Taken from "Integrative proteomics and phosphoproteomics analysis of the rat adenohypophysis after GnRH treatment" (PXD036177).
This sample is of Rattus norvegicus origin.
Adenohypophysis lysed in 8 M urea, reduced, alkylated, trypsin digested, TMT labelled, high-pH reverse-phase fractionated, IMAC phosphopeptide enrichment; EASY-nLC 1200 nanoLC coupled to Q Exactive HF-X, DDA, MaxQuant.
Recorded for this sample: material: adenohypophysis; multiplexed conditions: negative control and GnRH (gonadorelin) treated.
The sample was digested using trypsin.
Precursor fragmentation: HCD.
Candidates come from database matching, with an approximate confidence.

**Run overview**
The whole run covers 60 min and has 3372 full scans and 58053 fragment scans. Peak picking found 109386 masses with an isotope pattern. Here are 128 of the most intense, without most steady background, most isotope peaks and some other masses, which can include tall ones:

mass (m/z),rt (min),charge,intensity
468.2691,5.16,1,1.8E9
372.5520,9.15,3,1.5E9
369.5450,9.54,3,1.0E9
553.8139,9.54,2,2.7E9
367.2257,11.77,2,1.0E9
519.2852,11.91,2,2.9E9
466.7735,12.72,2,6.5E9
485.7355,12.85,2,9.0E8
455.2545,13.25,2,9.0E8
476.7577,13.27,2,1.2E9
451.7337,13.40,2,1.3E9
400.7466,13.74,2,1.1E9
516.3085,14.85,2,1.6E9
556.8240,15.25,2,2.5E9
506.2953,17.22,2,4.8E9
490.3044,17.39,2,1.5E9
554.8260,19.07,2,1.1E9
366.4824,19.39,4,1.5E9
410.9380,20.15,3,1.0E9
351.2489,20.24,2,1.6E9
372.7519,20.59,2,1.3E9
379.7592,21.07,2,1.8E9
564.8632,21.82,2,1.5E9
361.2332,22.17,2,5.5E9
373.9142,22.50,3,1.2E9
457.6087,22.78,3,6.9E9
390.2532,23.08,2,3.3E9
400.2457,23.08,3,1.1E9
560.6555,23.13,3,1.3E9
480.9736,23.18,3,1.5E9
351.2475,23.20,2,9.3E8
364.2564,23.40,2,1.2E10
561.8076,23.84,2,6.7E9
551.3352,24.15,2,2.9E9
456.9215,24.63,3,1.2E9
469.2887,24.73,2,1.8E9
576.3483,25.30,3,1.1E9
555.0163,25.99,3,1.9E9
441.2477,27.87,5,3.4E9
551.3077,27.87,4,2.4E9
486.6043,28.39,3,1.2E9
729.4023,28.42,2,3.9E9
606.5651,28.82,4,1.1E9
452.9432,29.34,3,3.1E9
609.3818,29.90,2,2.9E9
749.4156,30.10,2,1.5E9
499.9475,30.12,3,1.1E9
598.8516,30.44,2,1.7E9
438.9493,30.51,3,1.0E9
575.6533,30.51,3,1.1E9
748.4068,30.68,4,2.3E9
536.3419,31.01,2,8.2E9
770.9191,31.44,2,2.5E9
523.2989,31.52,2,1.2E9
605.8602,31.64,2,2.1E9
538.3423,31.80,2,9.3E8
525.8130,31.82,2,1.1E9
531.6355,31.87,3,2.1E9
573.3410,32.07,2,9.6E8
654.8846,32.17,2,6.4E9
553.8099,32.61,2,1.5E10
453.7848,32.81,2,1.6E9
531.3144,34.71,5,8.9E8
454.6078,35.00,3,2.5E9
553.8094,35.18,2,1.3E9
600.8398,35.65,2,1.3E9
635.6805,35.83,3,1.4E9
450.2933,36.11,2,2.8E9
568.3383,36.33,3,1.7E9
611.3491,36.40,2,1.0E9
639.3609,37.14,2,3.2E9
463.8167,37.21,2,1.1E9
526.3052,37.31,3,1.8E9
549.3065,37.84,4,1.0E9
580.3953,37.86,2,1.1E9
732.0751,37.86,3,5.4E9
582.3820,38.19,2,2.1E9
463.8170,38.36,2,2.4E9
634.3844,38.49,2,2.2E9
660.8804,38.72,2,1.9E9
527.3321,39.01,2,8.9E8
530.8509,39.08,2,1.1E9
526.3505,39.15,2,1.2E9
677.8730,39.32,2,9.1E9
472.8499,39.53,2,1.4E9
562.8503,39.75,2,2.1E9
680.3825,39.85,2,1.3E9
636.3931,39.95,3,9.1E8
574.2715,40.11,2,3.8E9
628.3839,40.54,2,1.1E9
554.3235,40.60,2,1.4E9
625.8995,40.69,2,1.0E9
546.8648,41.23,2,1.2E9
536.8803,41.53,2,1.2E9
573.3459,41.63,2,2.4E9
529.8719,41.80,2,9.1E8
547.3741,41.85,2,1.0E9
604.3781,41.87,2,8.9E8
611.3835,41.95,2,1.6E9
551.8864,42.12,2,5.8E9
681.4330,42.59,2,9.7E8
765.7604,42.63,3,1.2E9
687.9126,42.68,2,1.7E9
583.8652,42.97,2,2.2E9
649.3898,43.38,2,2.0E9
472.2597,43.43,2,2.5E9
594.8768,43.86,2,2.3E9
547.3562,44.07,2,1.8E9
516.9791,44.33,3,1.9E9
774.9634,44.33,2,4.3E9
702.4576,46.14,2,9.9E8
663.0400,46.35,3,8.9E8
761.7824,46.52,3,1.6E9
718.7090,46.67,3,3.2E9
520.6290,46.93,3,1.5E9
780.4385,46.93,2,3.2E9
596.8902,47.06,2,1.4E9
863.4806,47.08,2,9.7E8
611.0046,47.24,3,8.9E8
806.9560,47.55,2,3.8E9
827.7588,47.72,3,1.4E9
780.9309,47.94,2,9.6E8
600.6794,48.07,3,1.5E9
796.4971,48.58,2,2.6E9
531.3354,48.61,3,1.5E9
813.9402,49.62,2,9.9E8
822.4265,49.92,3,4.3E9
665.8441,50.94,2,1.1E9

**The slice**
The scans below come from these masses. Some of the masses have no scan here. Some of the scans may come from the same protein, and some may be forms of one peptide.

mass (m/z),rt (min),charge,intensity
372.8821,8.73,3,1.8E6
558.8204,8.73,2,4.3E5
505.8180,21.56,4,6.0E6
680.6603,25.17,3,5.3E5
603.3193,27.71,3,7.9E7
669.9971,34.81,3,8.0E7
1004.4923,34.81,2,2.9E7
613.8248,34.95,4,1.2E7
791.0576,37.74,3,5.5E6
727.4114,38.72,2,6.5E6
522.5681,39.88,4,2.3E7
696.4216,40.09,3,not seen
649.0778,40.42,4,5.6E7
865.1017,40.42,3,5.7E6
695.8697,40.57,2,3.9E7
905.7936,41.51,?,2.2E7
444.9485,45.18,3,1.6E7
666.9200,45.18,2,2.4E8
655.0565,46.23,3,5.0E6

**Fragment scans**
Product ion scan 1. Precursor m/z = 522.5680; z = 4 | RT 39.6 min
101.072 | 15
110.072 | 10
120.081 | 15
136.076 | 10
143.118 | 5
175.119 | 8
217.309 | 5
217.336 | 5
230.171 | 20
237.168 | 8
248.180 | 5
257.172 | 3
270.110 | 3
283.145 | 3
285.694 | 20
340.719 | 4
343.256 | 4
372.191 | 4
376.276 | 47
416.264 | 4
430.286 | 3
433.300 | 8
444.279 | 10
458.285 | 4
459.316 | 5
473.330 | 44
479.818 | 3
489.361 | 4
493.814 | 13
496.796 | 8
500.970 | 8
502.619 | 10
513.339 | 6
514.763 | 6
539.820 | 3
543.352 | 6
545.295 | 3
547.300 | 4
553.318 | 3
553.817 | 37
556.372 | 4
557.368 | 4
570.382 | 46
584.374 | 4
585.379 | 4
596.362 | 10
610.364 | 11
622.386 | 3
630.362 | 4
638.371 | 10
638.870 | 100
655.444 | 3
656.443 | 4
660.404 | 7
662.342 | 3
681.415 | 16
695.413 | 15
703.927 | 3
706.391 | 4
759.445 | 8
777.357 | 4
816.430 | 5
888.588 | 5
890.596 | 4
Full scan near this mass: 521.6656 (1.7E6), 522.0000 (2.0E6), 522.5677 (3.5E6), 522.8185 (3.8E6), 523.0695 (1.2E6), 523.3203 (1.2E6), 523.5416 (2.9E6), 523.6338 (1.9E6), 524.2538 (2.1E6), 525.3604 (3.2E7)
Top candidate: (+229.16)-EK(+229.16)FENLGIQPPK(+229.16)
Certainty: 99%
Assigned peaks: 376.28 (y1 +K(+229.16)), 473.33 (y2 +P), 237.17 (y2(2+)), 570.38 (y3 +P), 285.69 (y3(2+)), 496.80 (b4(2+)), 553.82 (b5(2+) +N), 610.36 (b6(2+) +L), 638.87 (b7(2+) +G), 695.41 (b8(2+) +I), 759.45 (b9(2+) +Q), 681.42 (y4-17), 630.36 (b7-17(2+)), 101.07 (imm Q), 120.08 (imm F), 230.17 (cleaved tag)

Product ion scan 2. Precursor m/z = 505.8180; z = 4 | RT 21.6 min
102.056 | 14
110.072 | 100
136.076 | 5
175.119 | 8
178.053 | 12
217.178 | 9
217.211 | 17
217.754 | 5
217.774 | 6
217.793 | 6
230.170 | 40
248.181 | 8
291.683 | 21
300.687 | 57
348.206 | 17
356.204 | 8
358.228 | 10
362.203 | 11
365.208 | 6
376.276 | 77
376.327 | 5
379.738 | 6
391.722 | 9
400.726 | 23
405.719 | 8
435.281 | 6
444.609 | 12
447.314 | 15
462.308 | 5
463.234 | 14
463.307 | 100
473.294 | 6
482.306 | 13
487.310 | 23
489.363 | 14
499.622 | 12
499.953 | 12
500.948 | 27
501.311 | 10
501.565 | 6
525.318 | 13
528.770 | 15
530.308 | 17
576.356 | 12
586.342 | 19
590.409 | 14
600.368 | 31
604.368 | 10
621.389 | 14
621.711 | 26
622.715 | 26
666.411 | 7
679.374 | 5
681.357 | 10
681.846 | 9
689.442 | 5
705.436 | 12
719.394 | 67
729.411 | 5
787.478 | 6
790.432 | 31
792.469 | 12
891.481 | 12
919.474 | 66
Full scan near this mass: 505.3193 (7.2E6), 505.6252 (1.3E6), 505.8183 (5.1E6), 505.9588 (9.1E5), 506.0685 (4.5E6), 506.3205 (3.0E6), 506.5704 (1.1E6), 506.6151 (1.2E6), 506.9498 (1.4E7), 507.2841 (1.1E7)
Top candidate: (+229.16)-K(+229.16)K(+229.16)EEELEAK(+229.16)
Certainty: 90%
Assigned peaks: 376.28 (y1 +K(+229.16)), 447.31 (y2 +A), 576.36 (y3 +E), 689.44 (y4 +L), 666.41 (b5(2+)), 444.61 (b5(3+)), 482.31 (b6(3+) +L), 787.48 (b7(2+) +E), 525.32 (b7(3+)), 501.31 (p-18(4+)), 501.57 (p-17(4+)), 102.06 (imm E), 230.17 (cleaved tag)
Likely also present: (+229.16)-IQDHSDTLK(+229.16), charge 3, m/z 505.63; its peaks: 489.36 (y2), 586.34 (b3), 590.41 (y3), 705.44 (y4), 792.47 (y5)

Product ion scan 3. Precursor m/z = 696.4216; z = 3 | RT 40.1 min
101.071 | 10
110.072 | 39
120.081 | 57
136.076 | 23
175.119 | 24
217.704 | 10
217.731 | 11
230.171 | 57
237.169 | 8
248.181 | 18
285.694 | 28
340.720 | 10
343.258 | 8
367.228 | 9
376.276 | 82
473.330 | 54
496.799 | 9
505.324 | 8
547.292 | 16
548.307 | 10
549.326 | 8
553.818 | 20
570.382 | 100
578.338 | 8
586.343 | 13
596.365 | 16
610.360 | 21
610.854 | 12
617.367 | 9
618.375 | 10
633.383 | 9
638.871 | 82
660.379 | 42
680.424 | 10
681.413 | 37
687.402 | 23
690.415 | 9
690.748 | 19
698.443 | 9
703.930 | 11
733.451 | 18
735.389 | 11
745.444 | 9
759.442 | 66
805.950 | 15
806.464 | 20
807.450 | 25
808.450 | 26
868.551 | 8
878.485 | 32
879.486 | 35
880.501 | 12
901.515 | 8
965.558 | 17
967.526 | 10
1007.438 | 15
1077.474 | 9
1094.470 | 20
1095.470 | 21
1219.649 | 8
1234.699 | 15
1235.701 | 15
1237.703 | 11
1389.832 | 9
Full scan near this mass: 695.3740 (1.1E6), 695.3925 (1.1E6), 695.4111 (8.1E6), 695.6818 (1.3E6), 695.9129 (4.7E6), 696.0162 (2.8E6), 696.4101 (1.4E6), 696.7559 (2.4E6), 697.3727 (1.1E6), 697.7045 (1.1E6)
The same neutral mass as scan 1, at another charge and at about the same time. Recurring here: scan 1's b6(2+), b7(2+), b9(2+), y1, y2, y2(2+), y3 and y3(2+).
Top candidate: (+229.16)-EK(+229.16)FENLGIQPPK(+229.16)
Certainty: 99%
Assigned peaks: 376.28 (y1 +K(+229.16)), 473.33 (y2 +P), 237.17 (y2(2+)), 570.38 (y3 +P), 285.69 (y3(2+)), 698.44 (y4 +Q), 868.55 (y6 +GI), 496.80 (b4(2+)), 553.82 (b5(2+) +N), 610.36 (b6(2+) +L), 638.87 (b7(2+) +G), 1389.83 (b8 +I), 759.44 (b9(2+) +Q), 681.41 (y4-17), 690.42 (p-18(3+)), 690.75 (p-17(3+)), 101.07 (imm Q), 120.08 (imm F), 230.17 (cleaved tag)
Likely also present: (+229.16)-TESIFALSGSNTENTER, charge 3, m/z 695.68; its peaks: 175.12 (y1), 547.29 (b3), 660.38 (b4), 807.45 (b5), 878.49 (b6), 1007.44 (y9), 1094.47 (y10)

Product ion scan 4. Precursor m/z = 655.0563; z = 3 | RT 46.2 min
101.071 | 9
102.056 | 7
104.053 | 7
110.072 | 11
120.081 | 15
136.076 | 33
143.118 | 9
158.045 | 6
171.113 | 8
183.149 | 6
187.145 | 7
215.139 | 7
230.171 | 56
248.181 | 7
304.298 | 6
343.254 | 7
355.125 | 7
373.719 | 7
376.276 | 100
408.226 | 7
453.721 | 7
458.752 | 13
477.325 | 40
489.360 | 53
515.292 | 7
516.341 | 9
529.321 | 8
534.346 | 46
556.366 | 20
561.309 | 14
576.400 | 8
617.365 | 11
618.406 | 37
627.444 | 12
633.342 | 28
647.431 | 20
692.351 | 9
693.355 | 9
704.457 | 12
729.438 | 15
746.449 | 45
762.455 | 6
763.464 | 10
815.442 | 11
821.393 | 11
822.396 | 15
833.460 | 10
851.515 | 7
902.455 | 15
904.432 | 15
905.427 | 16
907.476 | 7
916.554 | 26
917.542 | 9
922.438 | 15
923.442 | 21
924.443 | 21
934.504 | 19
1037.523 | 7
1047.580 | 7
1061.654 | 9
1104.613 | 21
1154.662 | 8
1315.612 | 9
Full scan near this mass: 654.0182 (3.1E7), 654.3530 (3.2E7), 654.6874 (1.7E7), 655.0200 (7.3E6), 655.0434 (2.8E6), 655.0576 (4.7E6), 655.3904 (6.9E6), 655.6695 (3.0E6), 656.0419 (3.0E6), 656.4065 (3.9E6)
Top candidate: (+229.16)-TSTGGISTLGLQELK(+229.16)
Certainty: 99%
Assigned peaks: 376.28 (y1 +K(+229.16)), 489.36 (y2 +L), 618.41 (y3 +E), 746.45 (y4 +Q), 916.55 (y6 +GL), 633.34 (b5), 833.46 (b7 +IS), 934.50 (b8 +T), 1047.58 (b9 +L), 1104.61 (b10 +G), 729.44 (y4-17), 815.44 (b7-18), 101.07 (imm Q), 102.06 (imm E), 230.17 (cleaved tag)
Likely also present: (+229.16)-TTEMETIYDLGTK(+229.16), charge 3, m/z 654.02; its peaks: 477.33 (y2), 534.35 (y3), 561.31 (b3), 647.43 (y4), 692.35 (b4), 762.46 (y5), 821.39 (b5), 922.44 (b6)

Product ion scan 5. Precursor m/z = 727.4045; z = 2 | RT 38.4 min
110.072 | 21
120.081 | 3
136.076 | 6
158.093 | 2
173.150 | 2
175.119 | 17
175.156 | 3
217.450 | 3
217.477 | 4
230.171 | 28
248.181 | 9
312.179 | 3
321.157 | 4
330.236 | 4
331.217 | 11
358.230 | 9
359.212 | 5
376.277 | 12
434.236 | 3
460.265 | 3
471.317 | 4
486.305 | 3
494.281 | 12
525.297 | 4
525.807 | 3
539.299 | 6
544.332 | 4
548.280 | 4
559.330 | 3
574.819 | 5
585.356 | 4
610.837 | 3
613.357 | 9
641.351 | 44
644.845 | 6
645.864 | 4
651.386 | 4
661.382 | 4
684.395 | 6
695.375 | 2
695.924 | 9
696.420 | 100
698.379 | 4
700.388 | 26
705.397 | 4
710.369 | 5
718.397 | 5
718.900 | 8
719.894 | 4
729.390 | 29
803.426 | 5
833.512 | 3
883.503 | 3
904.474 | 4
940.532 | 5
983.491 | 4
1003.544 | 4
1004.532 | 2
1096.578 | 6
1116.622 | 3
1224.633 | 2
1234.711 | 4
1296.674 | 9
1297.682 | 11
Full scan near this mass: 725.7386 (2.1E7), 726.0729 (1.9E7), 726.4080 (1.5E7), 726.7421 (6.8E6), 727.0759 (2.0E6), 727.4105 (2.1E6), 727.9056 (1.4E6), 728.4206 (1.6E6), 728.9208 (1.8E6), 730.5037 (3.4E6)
Top candidate: (+229.16)-QINW(+31.99)TVLYR
Certainty: 90%
Assigned peaks: 175.12 (y1 +R), 651.39 (y5), 983.49 (y7 +NW(+31.99)), 1096.58 (y8 +I), 358.23 (b1 +(+229.16)-Q), 471.32 (b2 +I), 585.36 (b3 +N), 803.43 (b4 +W(+31.99)), 904.47 (b5 +T), 1003.54 (b6 +V), 1116.62 (b7 +L), 158.09 (y1-17), 321.16 (y2-17), 434.24 (y3-17), 330.24 (a1), 718.40 (p-18(2+)), 136.08 (imm Y), 230.17 (cleaved tag), 718.90 (p-18(2+) M+1)

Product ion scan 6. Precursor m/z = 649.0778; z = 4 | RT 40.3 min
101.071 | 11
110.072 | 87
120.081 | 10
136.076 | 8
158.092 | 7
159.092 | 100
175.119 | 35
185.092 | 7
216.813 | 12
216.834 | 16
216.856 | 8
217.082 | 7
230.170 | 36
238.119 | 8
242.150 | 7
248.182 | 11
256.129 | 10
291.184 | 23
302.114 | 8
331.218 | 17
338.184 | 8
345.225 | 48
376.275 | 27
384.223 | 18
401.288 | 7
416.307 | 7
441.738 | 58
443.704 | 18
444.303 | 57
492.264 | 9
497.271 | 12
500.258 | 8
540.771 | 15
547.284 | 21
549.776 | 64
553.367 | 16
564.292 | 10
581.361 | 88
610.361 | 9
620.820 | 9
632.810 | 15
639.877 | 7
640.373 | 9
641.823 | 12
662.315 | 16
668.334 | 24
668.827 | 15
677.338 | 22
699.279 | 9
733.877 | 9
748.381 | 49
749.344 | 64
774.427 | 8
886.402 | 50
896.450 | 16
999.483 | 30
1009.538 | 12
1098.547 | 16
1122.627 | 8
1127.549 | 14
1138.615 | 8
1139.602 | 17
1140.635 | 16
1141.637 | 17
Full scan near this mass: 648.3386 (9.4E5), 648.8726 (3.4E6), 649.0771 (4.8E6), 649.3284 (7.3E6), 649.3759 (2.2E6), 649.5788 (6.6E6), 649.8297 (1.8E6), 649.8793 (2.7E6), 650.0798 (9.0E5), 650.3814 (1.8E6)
Top candidate: (+229.16)-TLHWDTDPSALQLHSDSDLGR
Certainty: 99%
Assigned peaks: 175.12 (y1 +R), 345.23 (y3 +LG), 547.28 (y5 +SD), 662.32 (y6 +D), 749.34 (y7 +S), 886.40 (y8 +H), 443.70 (y8(2+)), 999.48 (y9 +L), 1127.55 (y10 +Q), 620.82 (y11(2+) +L), 748.38 (y14(2+) +PSA), 331.22 (b1 +(+229.16)-T), 444.30 (b2 +L), 581.36 (b3 +H), 291.18 (b3(2+)), 384.22 (b4(2+) +W), 441.74 (b5(2+) +D), 492.26 (b6(2+) +T), 1098.55 (b7 +D), 549.78 (b7(2+)), 641.82 (b9(2+) +PS), 677.34 (b10(2+) +A), 733.88 (b11(2+) +L), 158.09 (y1-17), 540.77 (b7-18(2+)), 632.81 (b9-18(2+)), 668.33 (b10-18(2+)), 416.31 (a2), 553.37 (a3), 185.09 (PS internal), 217.08 (DT internal), 238.12 (PSA-18 internal), 242.15 (LQ internal), 256.13 (PSA internal), 302.11 (WD internal), 338.18 (LHS internal), 497.27 (PSALQ internal), 610.36 (PSALQL internal), 101.07 (imm Q), 110.07 (imm H), 159.09 (imm W), 230.17 (cleaved tag)

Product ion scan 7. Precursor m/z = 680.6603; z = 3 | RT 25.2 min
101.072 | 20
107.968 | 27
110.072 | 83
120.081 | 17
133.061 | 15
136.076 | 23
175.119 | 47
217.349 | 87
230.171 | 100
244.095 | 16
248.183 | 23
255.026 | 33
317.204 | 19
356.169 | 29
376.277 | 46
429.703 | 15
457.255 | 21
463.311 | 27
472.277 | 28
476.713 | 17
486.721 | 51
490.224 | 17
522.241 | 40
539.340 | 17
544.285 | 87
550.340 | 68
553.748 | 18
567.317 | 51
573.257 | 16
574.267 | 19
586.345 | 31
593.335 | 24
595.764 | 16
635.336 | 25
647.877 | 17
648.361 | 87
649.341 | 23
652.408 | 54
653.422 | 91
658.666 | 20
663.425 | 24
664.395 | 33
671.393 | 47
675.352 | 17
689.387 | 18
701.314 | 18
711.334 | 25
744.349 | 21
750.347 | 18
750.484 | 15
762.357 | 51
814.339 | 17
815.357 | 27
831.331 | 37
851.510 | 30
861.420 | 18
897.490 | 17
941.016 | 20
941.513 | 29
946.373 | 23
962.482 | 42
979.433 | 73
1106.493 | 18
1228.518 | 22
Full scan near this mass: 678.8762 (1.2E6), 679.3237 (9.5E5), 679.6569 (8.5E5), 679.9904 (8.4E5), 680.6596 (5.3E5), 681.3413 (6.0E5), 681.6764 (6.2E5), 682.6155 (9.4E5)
Top candidate: (+229.16)-NQYDNDVTVW(+31.99)SPQGR
Certainty: 90%
Assigned peaks: 175.12 (y1 +R), 457.26 (y4 +PQG), 544.29 (y5 +S), 762.36 (y6 +W(+31.99)), 861.42 (y7 +V), 962.48 (y8 +T), 472.28 (b2 +(+229.16)-NQ), 635.34 (b3 +Y), 979.43 (b6 +DND), 744.35 (y6-18), 101.07 (imm Q), 136.08 (imm Y), 230.17 (cleaved tag)

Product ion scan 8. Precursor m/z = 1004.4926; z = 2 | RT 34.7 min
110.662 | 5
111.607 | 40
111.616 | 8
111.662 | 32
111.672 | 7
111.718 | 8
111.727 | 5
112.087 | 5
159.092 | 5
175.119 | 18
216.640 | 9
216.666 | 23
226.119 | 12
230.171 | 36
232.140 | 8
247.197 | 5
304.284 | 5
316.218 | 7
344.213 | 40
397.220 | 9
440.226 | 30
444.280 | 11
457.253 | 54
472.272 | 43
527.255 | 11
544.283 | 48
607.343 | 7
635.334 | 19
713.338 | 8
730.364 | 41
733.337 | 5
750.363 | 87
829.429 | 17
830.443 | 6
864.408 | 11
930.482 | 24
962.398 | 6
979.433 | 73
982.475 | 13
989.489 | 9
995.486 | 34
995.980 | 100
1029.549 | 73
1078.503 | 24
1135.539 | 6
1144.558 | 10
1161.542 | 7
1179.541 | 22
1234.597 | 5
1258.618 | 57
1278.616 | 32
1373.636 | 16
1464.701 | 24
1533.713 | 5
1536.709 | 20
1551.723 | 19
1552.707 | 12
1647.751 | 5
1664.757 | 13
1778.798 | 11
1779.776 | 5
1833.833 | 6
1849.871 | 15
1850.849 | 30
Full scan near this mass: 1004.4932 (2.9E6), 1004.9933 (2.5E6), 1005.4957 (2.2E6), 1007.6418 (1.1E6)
Against scan 7, this peptide measures about 31.99 Da lighter. Recurring here: that scan's b2, b3, b6, y1, y4 and y5. Shifted by that mass: that scan's y6 to 730.36, y7 to 829.43, y8 to 930.48.
Top candidate: (+229.16)-NQYDNDVTVWSPQGR
Certainty: 99%
Assigned peaks: 175.12 (y1 +R), 232.14 (y2 +G), 457.25 (y4 +PQ), 544.28 (y5 +S), 730.36 (y6 +W), 829.43 (y7 +V), 930.48 (y8 +T), 1029.55 (y9 +V), 1258.62 (y11 +ND), 1373.64 (y12 +D), 1536.71 (y13 +Y), 1664.76 (y14 +Q), 344.21 (b1 +(+229.16)-N), 472.27 (b2 +Q), 635.33 (b3 +Y), 750.36 (b4 +D), 864.41 (b5 +N), 979.43 (b6 +D), 1078.50 (b7 +V), 1179.54 (b8 +T), 1278.62 (b9 +V), 1464.70 (b10 +W), 1551.72 (b11 +S), 440.23 (y4-17), 527.26 (y5-17), 713.34 (y6-17), 1647.75 (y14-17), 733.34 (b4-17), 962.40 (b6-17), 1161.54 (b8-18), 1533.71 (b11-18), 316.22 (a1), 444.28 (a2), 607.34 (a3), 995.49 (p-18(2+)), 995.98 (p-17(2+)), 226.12 (PQ internal), 112.09 (imm R-17), 159.09 (imm W), 230.17 (cleaved tag)

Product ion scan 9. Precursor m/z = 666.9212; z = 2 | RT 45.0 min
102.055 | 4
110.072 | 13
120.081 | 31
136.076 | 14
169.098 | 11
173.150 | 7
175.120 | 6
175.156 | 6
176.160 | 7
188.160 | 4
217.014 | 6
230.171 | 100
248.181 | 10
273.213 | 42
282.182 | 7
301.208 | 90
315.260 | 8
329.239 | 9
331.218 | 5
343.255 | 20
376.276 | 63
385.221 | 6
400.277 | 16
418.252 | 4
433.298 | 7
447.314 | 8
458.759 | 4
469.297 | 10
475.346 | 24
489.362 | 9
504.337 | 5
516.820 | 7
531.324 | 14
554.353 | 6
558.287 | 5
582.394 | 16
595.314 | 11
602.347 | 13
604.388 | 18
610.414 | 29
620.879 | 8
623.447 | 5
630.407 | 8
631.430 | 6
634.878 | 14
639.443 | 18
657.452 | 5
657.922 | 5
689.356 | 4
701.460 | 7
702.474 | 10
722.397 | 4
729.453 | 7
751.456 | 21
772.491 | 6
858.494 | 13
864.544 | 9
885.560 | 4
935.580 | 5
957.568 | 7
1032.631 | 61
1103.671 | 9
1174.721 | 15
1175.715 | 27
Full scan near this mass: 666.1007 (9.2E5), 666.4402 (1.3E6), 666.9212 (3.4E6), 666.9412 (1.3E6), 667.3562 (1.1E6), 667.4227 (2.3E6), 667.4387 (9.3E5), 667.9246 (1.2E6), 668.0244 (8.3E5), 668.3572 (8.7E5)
Top candidate: (+229.16)-APALFEVK(+229.16)
Certainty: 99%
Assigned peaks: 376.28 (y1 +K(+229.16)), 475.35 (y2 +V), 604.39 (y3 +E), 751.46 (y4 +F), 864.54 (y5 +L), 935.58 (y6 +A), 1032.63 (y7 +P), 516.82 (y7(2+)), 301.21 (b1 +(+229.16)-A), 469.30 (b3 +PA), 729.45 (b5 +LF), 858.49 (b6 +E), 957.57 (b7 +V), 273.21 (a1), 701.46 (a5), 169.10 (PA internal), 282.18 (PAL internal), 102.06 (imm E), 120.08 (imm F), 230.17 (cleaved tag)

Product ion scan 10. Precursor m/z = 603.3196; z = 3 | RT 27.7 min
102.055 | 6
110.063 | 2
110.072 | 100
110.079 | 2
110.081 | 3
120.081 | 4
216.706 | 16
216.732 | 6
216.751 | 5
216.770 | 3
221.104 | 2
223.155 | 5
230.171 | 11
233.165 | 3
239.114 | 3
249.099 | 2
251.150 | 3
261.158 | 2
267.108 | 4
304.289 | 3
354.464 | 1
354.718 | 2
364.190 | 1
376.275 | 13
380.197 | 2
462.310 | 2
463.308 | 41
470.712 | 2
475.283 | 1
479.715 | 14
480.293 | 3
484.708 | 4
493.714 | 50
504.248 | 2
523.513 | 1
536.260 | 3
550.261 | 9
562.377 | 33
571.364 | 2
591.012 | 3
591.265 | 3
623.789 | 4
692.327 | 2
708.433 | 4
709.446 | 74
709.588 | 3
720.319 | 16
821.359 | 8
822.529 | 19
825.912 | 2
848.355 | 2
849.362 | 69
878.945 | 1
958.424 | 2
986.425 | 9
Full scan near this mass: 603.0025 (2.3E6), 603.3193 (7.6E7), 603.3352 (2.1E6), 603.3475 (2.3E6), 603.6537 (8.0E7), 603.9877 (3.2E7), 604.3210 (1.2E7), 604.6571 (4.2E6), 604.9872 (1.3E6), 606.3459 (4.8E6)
Top candidate: (+229.16)-C(+57.02)NSEEHIFVSK(+229.16)
Certainty: 99%
Assigned peaks: 376.28 (y1 +K(+229.16)), 463.31 (y2 +S), 562.38 (y3 +V), 709.45 (y4 +F), 822.53 (y5 +I), 480.29 (y6(2+) +H), 504.25 (b2 +(+229.16)-C(+57.02)N), 720.32 (b4 +SE), 849.36 (b5 +E), 986.43 (b6 +H), 493.71 (b6(2+)), 550.26 (b7(2+) +I), 623.79 (b8(2+) +F), 223.16 (y2-18(2+)), 484.71 (b6-18(2+)), 692.33 (a4), 958.42 (a6), 233.17 (IF-28 internal), 239.11 (EH-28 internal), 249.10 (EH-18 internal), 251.15 (HI internal), 261.16 (IF internal), 267.11 (EH internal), 102.06 (imm E), 110.07 (imm H), 120.08 (imm F), 230.17 (cleaved tag)

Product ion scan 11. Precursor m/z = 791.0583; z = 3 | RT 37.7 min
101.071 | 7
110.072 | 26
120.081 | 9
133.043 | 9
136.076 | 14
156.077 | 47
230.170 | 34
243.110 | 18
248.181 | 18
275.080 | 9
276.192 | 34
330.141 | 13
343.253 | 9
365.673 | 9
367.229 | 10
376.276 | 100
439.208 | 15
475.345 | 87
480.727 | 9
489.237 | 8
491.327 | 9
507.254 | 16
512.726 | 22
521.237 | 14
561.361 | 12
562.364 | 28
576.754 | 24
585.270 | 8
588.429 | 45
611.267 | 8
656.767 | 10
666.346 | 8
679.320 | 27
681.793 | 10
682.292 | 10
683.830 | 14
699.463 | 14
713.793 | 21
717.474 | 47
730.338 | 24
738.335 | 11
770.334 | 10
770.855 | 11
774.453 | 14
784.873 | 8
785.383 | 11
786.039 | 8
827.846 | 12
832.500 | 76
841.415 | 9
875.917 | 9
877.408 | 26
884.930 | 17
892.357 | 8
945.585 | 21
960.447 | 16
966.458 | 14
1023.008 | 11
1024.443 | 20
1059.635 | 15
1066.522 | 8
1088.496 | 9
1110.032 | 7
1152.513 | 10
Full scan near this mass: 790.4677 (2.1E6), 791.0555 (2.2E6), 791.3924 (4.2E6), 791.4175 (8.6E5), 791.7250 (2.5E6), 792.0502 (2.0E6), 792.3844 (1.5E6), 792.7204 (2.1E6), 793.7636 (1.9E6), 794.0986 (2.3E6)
Top candidate: (+229.16)-HM(+15.99)SEFM(+15.99)QC(+57.02)NLDELVK(+229.16)
Certainty: 99%
Assigned peaks: 376.28 (y1 +K(+229.16)), 475.35 (y2 +V), 588.43 (y3 +L), 717.47 (y4 +E), 832.50 (y5 +D), 945.59 (y6 +L), 1059.64 (y7 +N), 367.23 (b1 +(+229.16)-H), 730.34 (b4 +M(+15.99)SE), 365.67 (b4(2+)), 877.41 (b5 +F), 439.21 (b5(2+)), 1024.44 (b6 +M(+15.99)), 512.73 (b6(2+)), 1152.51 (b7 +Q), 576.75 (b7(2+)), 656.77 (b8(2+) +C(+57.02)), 713.79 (b9(2+) +N), 770.33 (b10(2+) +L), 827.85 (b11(2+) +D), 699.46 (y4-18), 666.35 (b4-64), 960.45 (b6-64), 785.38 (p-17(3+)), 275.08 (C(+57.02)N internal), 101.07 (imm Q), 110.07 (imm H), 120.08 (imm F), 133.04 (imm C(cam)), 230.17 (cleaved tag)

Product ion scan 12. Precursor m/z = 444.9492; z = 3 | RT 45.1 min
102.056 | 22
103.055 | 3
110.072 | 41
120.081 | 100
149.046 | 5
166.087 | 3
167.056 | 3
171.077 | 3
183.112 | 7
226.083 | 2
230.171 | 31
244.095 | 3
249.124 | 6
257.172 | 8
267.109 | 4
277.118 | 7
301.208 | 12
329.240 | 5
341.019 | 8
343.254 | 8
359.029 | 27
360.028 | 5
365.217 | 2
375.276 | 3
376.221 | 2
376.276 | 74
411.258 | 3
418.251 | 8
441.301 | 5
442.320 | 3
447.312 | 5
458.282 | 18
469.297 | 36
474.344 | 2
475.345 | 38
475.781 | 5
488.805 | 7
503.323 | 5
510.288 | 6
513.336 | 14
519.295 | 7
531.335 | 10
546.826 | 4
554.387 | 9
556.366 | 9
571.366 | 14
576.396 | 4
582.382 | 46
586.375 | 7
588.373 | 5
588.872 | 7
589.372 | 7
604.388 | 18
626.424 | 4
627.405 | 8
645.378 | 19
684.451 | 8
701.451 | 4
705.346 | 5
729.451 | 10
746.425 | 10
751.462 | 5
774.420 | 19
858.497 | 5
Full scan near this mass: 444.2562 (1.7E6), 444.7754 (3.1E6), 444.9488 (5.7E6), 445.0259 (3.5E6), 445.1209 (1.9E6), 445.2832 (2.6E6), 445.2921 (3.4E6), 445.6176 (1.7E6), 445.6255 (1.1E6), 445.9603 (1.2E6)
Same neutral mass as scan 9, at another charge and at about the same time. Recurring here: that scan's b1, b3, b5, b6, y1, y2, y3 and y4.
Top candidate: (+229.16)-APALFEVK(+229.16)
Certainty: 99%
Assigned peaks: 376.28 (y1 +K(+229.16)), 475.35 (y2 +V), 604.39 (y3 +E), 751.46 (y4 +F), 301.21 (b1 +(+229.16)-A), 469.30 (b3 +PA), 582.38 (b4 +L), 729.45 (b5 +F), 858.50 (b6 +E), 586.38 (y3-18), 441.30 (a3), 554.39 (a4), 701.45 (a5), 249.12 (FE-28 internal), 277.12 (FE internal), 102.06 (imm E), 120.08 (imm F), 230.17 (cleaved tag)

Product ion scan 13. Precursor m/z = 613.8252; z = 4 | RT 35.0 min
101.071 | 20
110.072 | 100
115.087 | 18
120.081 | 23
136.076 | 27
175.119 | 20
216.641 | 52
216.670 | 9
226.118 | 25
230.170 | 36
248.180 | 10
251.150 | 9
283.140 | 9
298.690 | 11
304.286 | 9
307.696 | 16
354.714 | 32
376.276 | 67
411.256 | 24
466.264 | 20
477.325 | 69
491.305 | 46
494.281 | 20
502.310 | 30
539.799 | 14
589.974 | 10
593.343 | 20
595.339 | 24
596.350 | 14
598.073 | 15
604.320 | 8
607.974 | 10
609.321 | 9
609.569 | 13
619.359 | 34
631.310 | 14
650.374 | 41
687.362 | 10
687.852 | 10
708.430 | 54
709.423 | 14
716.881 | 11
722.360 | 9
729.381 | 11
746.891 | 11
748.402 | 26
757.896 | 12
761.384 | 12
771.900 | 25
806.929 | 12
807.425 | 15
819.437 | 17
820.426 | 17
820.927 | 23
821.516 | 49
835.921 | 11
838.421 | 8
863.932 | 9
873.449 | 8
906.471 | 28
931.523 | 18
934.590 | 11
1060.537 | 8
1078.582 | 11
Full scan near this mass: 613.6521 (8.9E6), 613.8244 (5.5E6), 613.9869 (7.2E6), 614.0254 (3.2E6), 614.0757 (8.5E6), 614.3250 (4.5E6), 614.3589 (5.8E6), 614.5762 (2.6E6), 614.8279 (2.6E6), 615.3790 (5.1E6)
Top candidate: (+229.16)-TYVGPM(+15.99)TEHLFPGYHTK(+229.16)
Certainty: 99%
Assigned peaks: 376.28 (y1 +K(+229.16)), 477.33 (y2 +T), 307.70 (y3(2+) +H), 931.52 (y6 +PGY), 466.26 (y6(2+)), 1078.58 (y7 +F), 539.80 (y7(2+)), 494.28 (b2 +(+229.16)-TY), 650.37 (b4 +VG), 631.31 (b9(2+)), 687.85 (b10(2+) +L), 761.38 (b11(2+) +F), 838.42 (b13(2+) +PG), 298.69 (y3-18(2+)), 609.32 (p-18(4+)), 609.57 (p-17(4+)), 110.07 (imm H), 120.08 (imm F), 136.08 (imm Y), 230.17 (cleaved tag)
Likely also present: (+229.16)-HEVLLISAEQDK(+229.16), charge 3, m/z 614.02; its peaks: 491.31 (y2), 595.34 (b3), 619.36 (y3), 708.43 (b4), 748.40 (y4), 819.44 (y5), 906.47 (y6), 934.59 (b6)

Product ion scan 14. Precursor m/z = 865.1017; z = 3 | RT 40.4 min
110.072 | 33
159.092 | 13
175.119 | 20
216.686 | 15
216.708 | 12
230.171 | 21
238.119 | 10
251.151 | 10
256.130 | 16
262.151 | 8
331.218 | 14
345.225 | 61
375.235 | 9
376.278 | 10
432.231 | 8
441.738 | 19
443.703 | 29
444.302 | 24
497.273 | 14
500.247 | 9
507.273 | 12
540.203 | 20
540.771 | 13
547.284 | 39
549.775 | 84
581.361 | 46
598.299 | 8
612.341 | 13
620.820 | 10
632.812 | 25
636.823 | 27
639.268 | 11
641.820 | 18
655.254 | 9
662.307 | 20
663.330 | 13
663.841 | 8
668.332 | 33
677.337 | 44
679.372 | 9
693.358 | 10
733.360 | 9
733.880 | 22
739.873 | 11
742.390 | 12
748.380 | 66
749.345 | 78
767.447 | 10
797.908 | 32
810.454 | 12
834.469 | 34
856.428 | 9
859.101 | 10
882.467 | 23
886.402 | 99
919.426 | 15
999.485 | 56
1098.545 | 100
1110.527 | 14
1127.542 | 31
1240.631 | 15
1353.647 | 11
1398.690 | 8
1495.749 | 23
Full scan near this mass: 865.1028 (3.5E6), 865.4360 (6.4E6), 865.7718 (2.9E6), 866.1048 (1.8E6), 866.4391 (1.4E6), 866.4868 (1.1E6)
The same neutral mass as scan 6, in a different charge state and at about the same time. Shared peaks include that scan's y6, y7, y8, y8(2+), y9, y10, y11(2+) and y14(2+).
Top candidate: (+229.16)-TLHWDTDPSALQLHSDSDLGR
Certainty: 99%
Assigned peaks: 175.12 (y1 +R), 345.23 (y3 +LG), 547.28 (y5 +SD), 662.31 (y6 +D), 749.35 (y7 +S), 886.40 (y8 +H), 443.70 (y8(2+)), 999.49 (y9 +L), 500.25 (y9(2+)), 1127.54 (y10 +Q), 1240.63 (y11 +L), 620.82 (y11(2+)), 1398.69 (y13 +SA), 1495.75 (y14 +P), 748.38 (y14(2+)), 331.22 (b1 +(+229.16)-T), 444.30 (b2 +L), 581.36 (b3 +H), 767.45 (b4 +W), 882.47 (b5 +D), 441.74 (b5(2+)), 1098.55 (b7 +TD), 549.78 (b7(2+)), 598.30 (b8(2+) +P), 641.82 (b9(2+) +S), 677.34 (b10(2+) +A), 733.88 (b11(2+) +L), 797.91 (b12(2+) +Q), 1110.53 (y10-17), 739.87 (y14-17(2+)), 540.77 (b7-18(2+)), 632.81 (b9-18(2+)), 668.33 (b10-18(2+)), 859.10 (p-18(3+)), 238.12 (PSA-18 internal), 251.15 (LH internal), 256.13 (PSA internal), 497.27 (PSALQ internal), 110.07 (imm H), 159.09 (imm W), 230.17 (cleaved tag)

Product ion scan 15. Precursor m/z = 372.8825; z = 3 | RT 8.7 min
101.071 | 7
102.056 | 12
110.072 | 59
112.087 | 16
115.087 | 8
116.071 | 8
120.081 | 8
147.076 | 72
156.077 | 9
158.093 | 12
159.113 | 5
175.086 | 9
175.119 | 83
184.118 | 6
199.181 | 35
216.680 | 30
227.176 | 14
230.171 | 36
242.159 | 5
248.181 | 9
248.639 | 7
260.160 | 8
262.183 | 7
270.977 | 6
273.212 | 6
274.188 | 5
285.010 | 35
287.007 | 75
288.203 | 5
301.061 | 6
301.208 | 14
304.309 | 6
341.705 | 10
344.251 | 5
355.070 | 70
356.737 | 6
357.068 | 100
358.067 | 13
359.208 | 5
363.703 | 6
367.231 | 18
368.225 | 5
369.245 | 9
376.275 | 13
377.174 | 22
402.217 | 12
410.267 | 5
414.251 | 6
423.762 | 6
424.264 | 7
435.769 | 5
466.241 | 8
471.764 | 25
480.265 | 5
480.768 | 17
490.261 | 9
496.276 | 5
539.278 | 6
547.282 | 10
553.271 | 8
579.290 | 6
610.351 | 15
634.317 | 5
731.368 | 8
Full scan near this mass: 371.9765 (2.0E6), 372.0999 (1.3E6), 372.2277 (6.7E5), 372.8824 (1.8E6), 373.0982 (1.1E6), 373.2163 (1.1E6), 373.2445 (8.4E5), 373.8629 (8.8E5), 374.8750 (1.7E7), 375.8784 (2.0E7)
Top candidate: (+229.16)-RPSGISDR
Certainty: 99%
Assigned peaks: 175.12 (y1 +R), 377.17 (y3 +SD), 490.26 (y4 +I), 547.28 (y5 +G), 634.32 (y6 +S), 731.37 (y7 +P), 414.25 (b6(2+)), 471.76 (b7(2+) +D), 158.09 (y1-17), 610.35 (b4-17), 112.09 (imm R-17), 230.17 (cleaved tag)

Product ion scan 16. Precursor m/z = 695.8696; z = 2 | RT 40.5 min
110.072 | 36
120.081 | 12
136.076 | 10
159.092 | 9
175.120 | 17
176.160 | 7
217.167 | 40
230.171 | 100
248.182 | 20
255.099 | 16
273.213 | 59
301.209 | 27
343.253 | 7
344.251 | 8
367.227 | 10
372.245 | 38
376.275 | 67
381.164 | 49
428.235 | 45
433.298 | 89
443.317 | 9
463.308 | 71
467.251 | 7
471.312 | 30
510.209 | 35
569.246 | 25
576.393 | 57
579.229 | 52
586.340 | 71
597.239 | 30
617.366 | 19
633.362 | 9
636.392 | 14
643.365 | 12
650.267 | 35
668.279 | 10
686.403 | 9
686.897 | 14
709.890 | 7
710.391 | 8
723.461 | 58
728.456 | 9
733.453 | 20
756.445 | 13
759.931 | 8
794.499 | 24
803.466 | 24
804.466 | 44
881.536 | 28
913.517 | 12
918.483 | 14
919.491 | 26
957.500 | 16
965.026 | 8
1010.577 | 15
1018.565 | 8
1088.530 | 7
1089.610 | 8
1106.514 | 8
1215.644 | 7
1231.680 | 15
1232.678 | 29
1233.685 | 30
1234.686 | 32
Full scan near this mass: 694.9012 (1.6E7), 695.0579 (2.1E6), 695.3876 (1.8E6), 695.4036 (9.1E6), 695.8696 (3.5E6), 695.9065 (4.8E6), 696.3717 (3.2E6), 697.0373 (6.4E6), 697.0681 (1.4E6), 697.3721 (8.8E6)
Top candidate: (+229.16)-C(+47.98)ESAFLSK(+229.16)
Certainty: 90%
Assigned peaks: 376.28 (y1 +K(+229.16)), 463.31 (y2 +S), 576.39 (y3 +L), 723.46 (y4 +F), 794.50 (y5 +A), 881.54 (y6 +S), 1010.58 (y7 +E), 381.16 (b1 +(+229.16)-C(+47.98)), 510.21 (b2 +E), 597.24 (b3 +S), 668.28 (b4 +A), 579.23 (b3-18), 650.27 (b4-18), 569.25 (a3), 120.08 (imm F), 230.17 (cleaved tag)

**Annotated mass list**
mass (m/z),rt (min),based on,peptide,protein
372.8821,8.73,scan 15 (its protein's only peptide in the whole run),(+229.16)-RPSGISDR,RCG36607 (A6JSE0) (rests on one peptide)
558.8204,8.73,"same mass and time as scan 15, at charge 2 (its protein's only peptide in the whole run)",(+229.16)-RPSGISDR,RCG36607 (A6JSE0) (rests on one peptide)
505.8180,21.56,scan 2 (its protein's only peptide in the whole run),(+229.16)-K(+229.16)K(+229.16)EEELEAK(+229.16),Fam107a (rests on one peptide)
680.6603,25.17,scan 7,(+229.16)-NQYDNDVTVW(+31.99)SPQGR,Psma1
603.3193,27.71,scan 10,(+229.16)-C(+57.02)NSEEHIFVSK(+229.16),Lamp1
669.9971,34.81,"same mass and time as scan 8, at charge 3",(+229.16)-NQYDNDVTVWSPQGR,Psma1
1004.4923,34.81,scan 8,(+229.16)-NQYDNDVTVWSPQGR,Psma1
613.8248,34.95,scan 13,(+229.16)-TYVGPM(+15.99)TEHLFPGYHTK(+229.16),Plod3
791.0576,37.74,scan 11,(+229.16)-HM(+15.99)SEFM(+15.99)QC(+57.02)NLDELVK(+229.16),Psma1
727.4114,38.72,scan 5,(+229.16)-QINW(+31.99)TVLYR,Rpl24
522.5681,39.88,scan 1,(+229.16)-EK(+229.16)FENLGIQPPK(+229.16),Psmc3
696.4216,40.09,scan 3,(+229.16)-EK(+229.16)FENLGIQPPK(+229.16),Psmc3
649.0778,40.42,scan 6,(+229.16)-TLHWDTDPSALQLHSDSDLGR,Dync1i2
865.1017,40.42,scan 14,(+229.16)-TLHWDTDPSALQLHSDSDLGR,Dync1i2
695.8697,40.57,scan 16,(+229.16)-C(+47.98)ESAFLSK(+229.16),Rpl24
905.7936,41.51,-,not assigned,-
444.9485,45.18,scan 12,(+229.16)-APALFEVK(+229.16),Lamp1
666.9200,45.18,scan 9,(+229.16)-APALFEVK(+229.16),Lamp1
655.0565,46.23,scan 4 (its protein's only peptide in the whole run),(+229.16)-TSTGGISTLGLQELK(+229.16),Asic4 (rests on one peptide)

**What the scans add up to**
- Scans 5 and 16: 2 peptides of Large ribosomal subunit protein eL24 (Rpl24, P83732). These scans cover residues 36-43 and 48-56 of its 157 residues.
- Scans 7, 8 and 11: 2 peptides of Proteasome subunit alpha type-1 (Psma1, P18420). These scans cover residues 4-18 and 175-189 of its 263 residues.
- Scans 9, 10 and 12: 2 peptides of Lysosome-associated membrane glycoprotein 1 (Lamp1, P14562). These scans cover residues 22-29 and 328-338 of its 407 residues.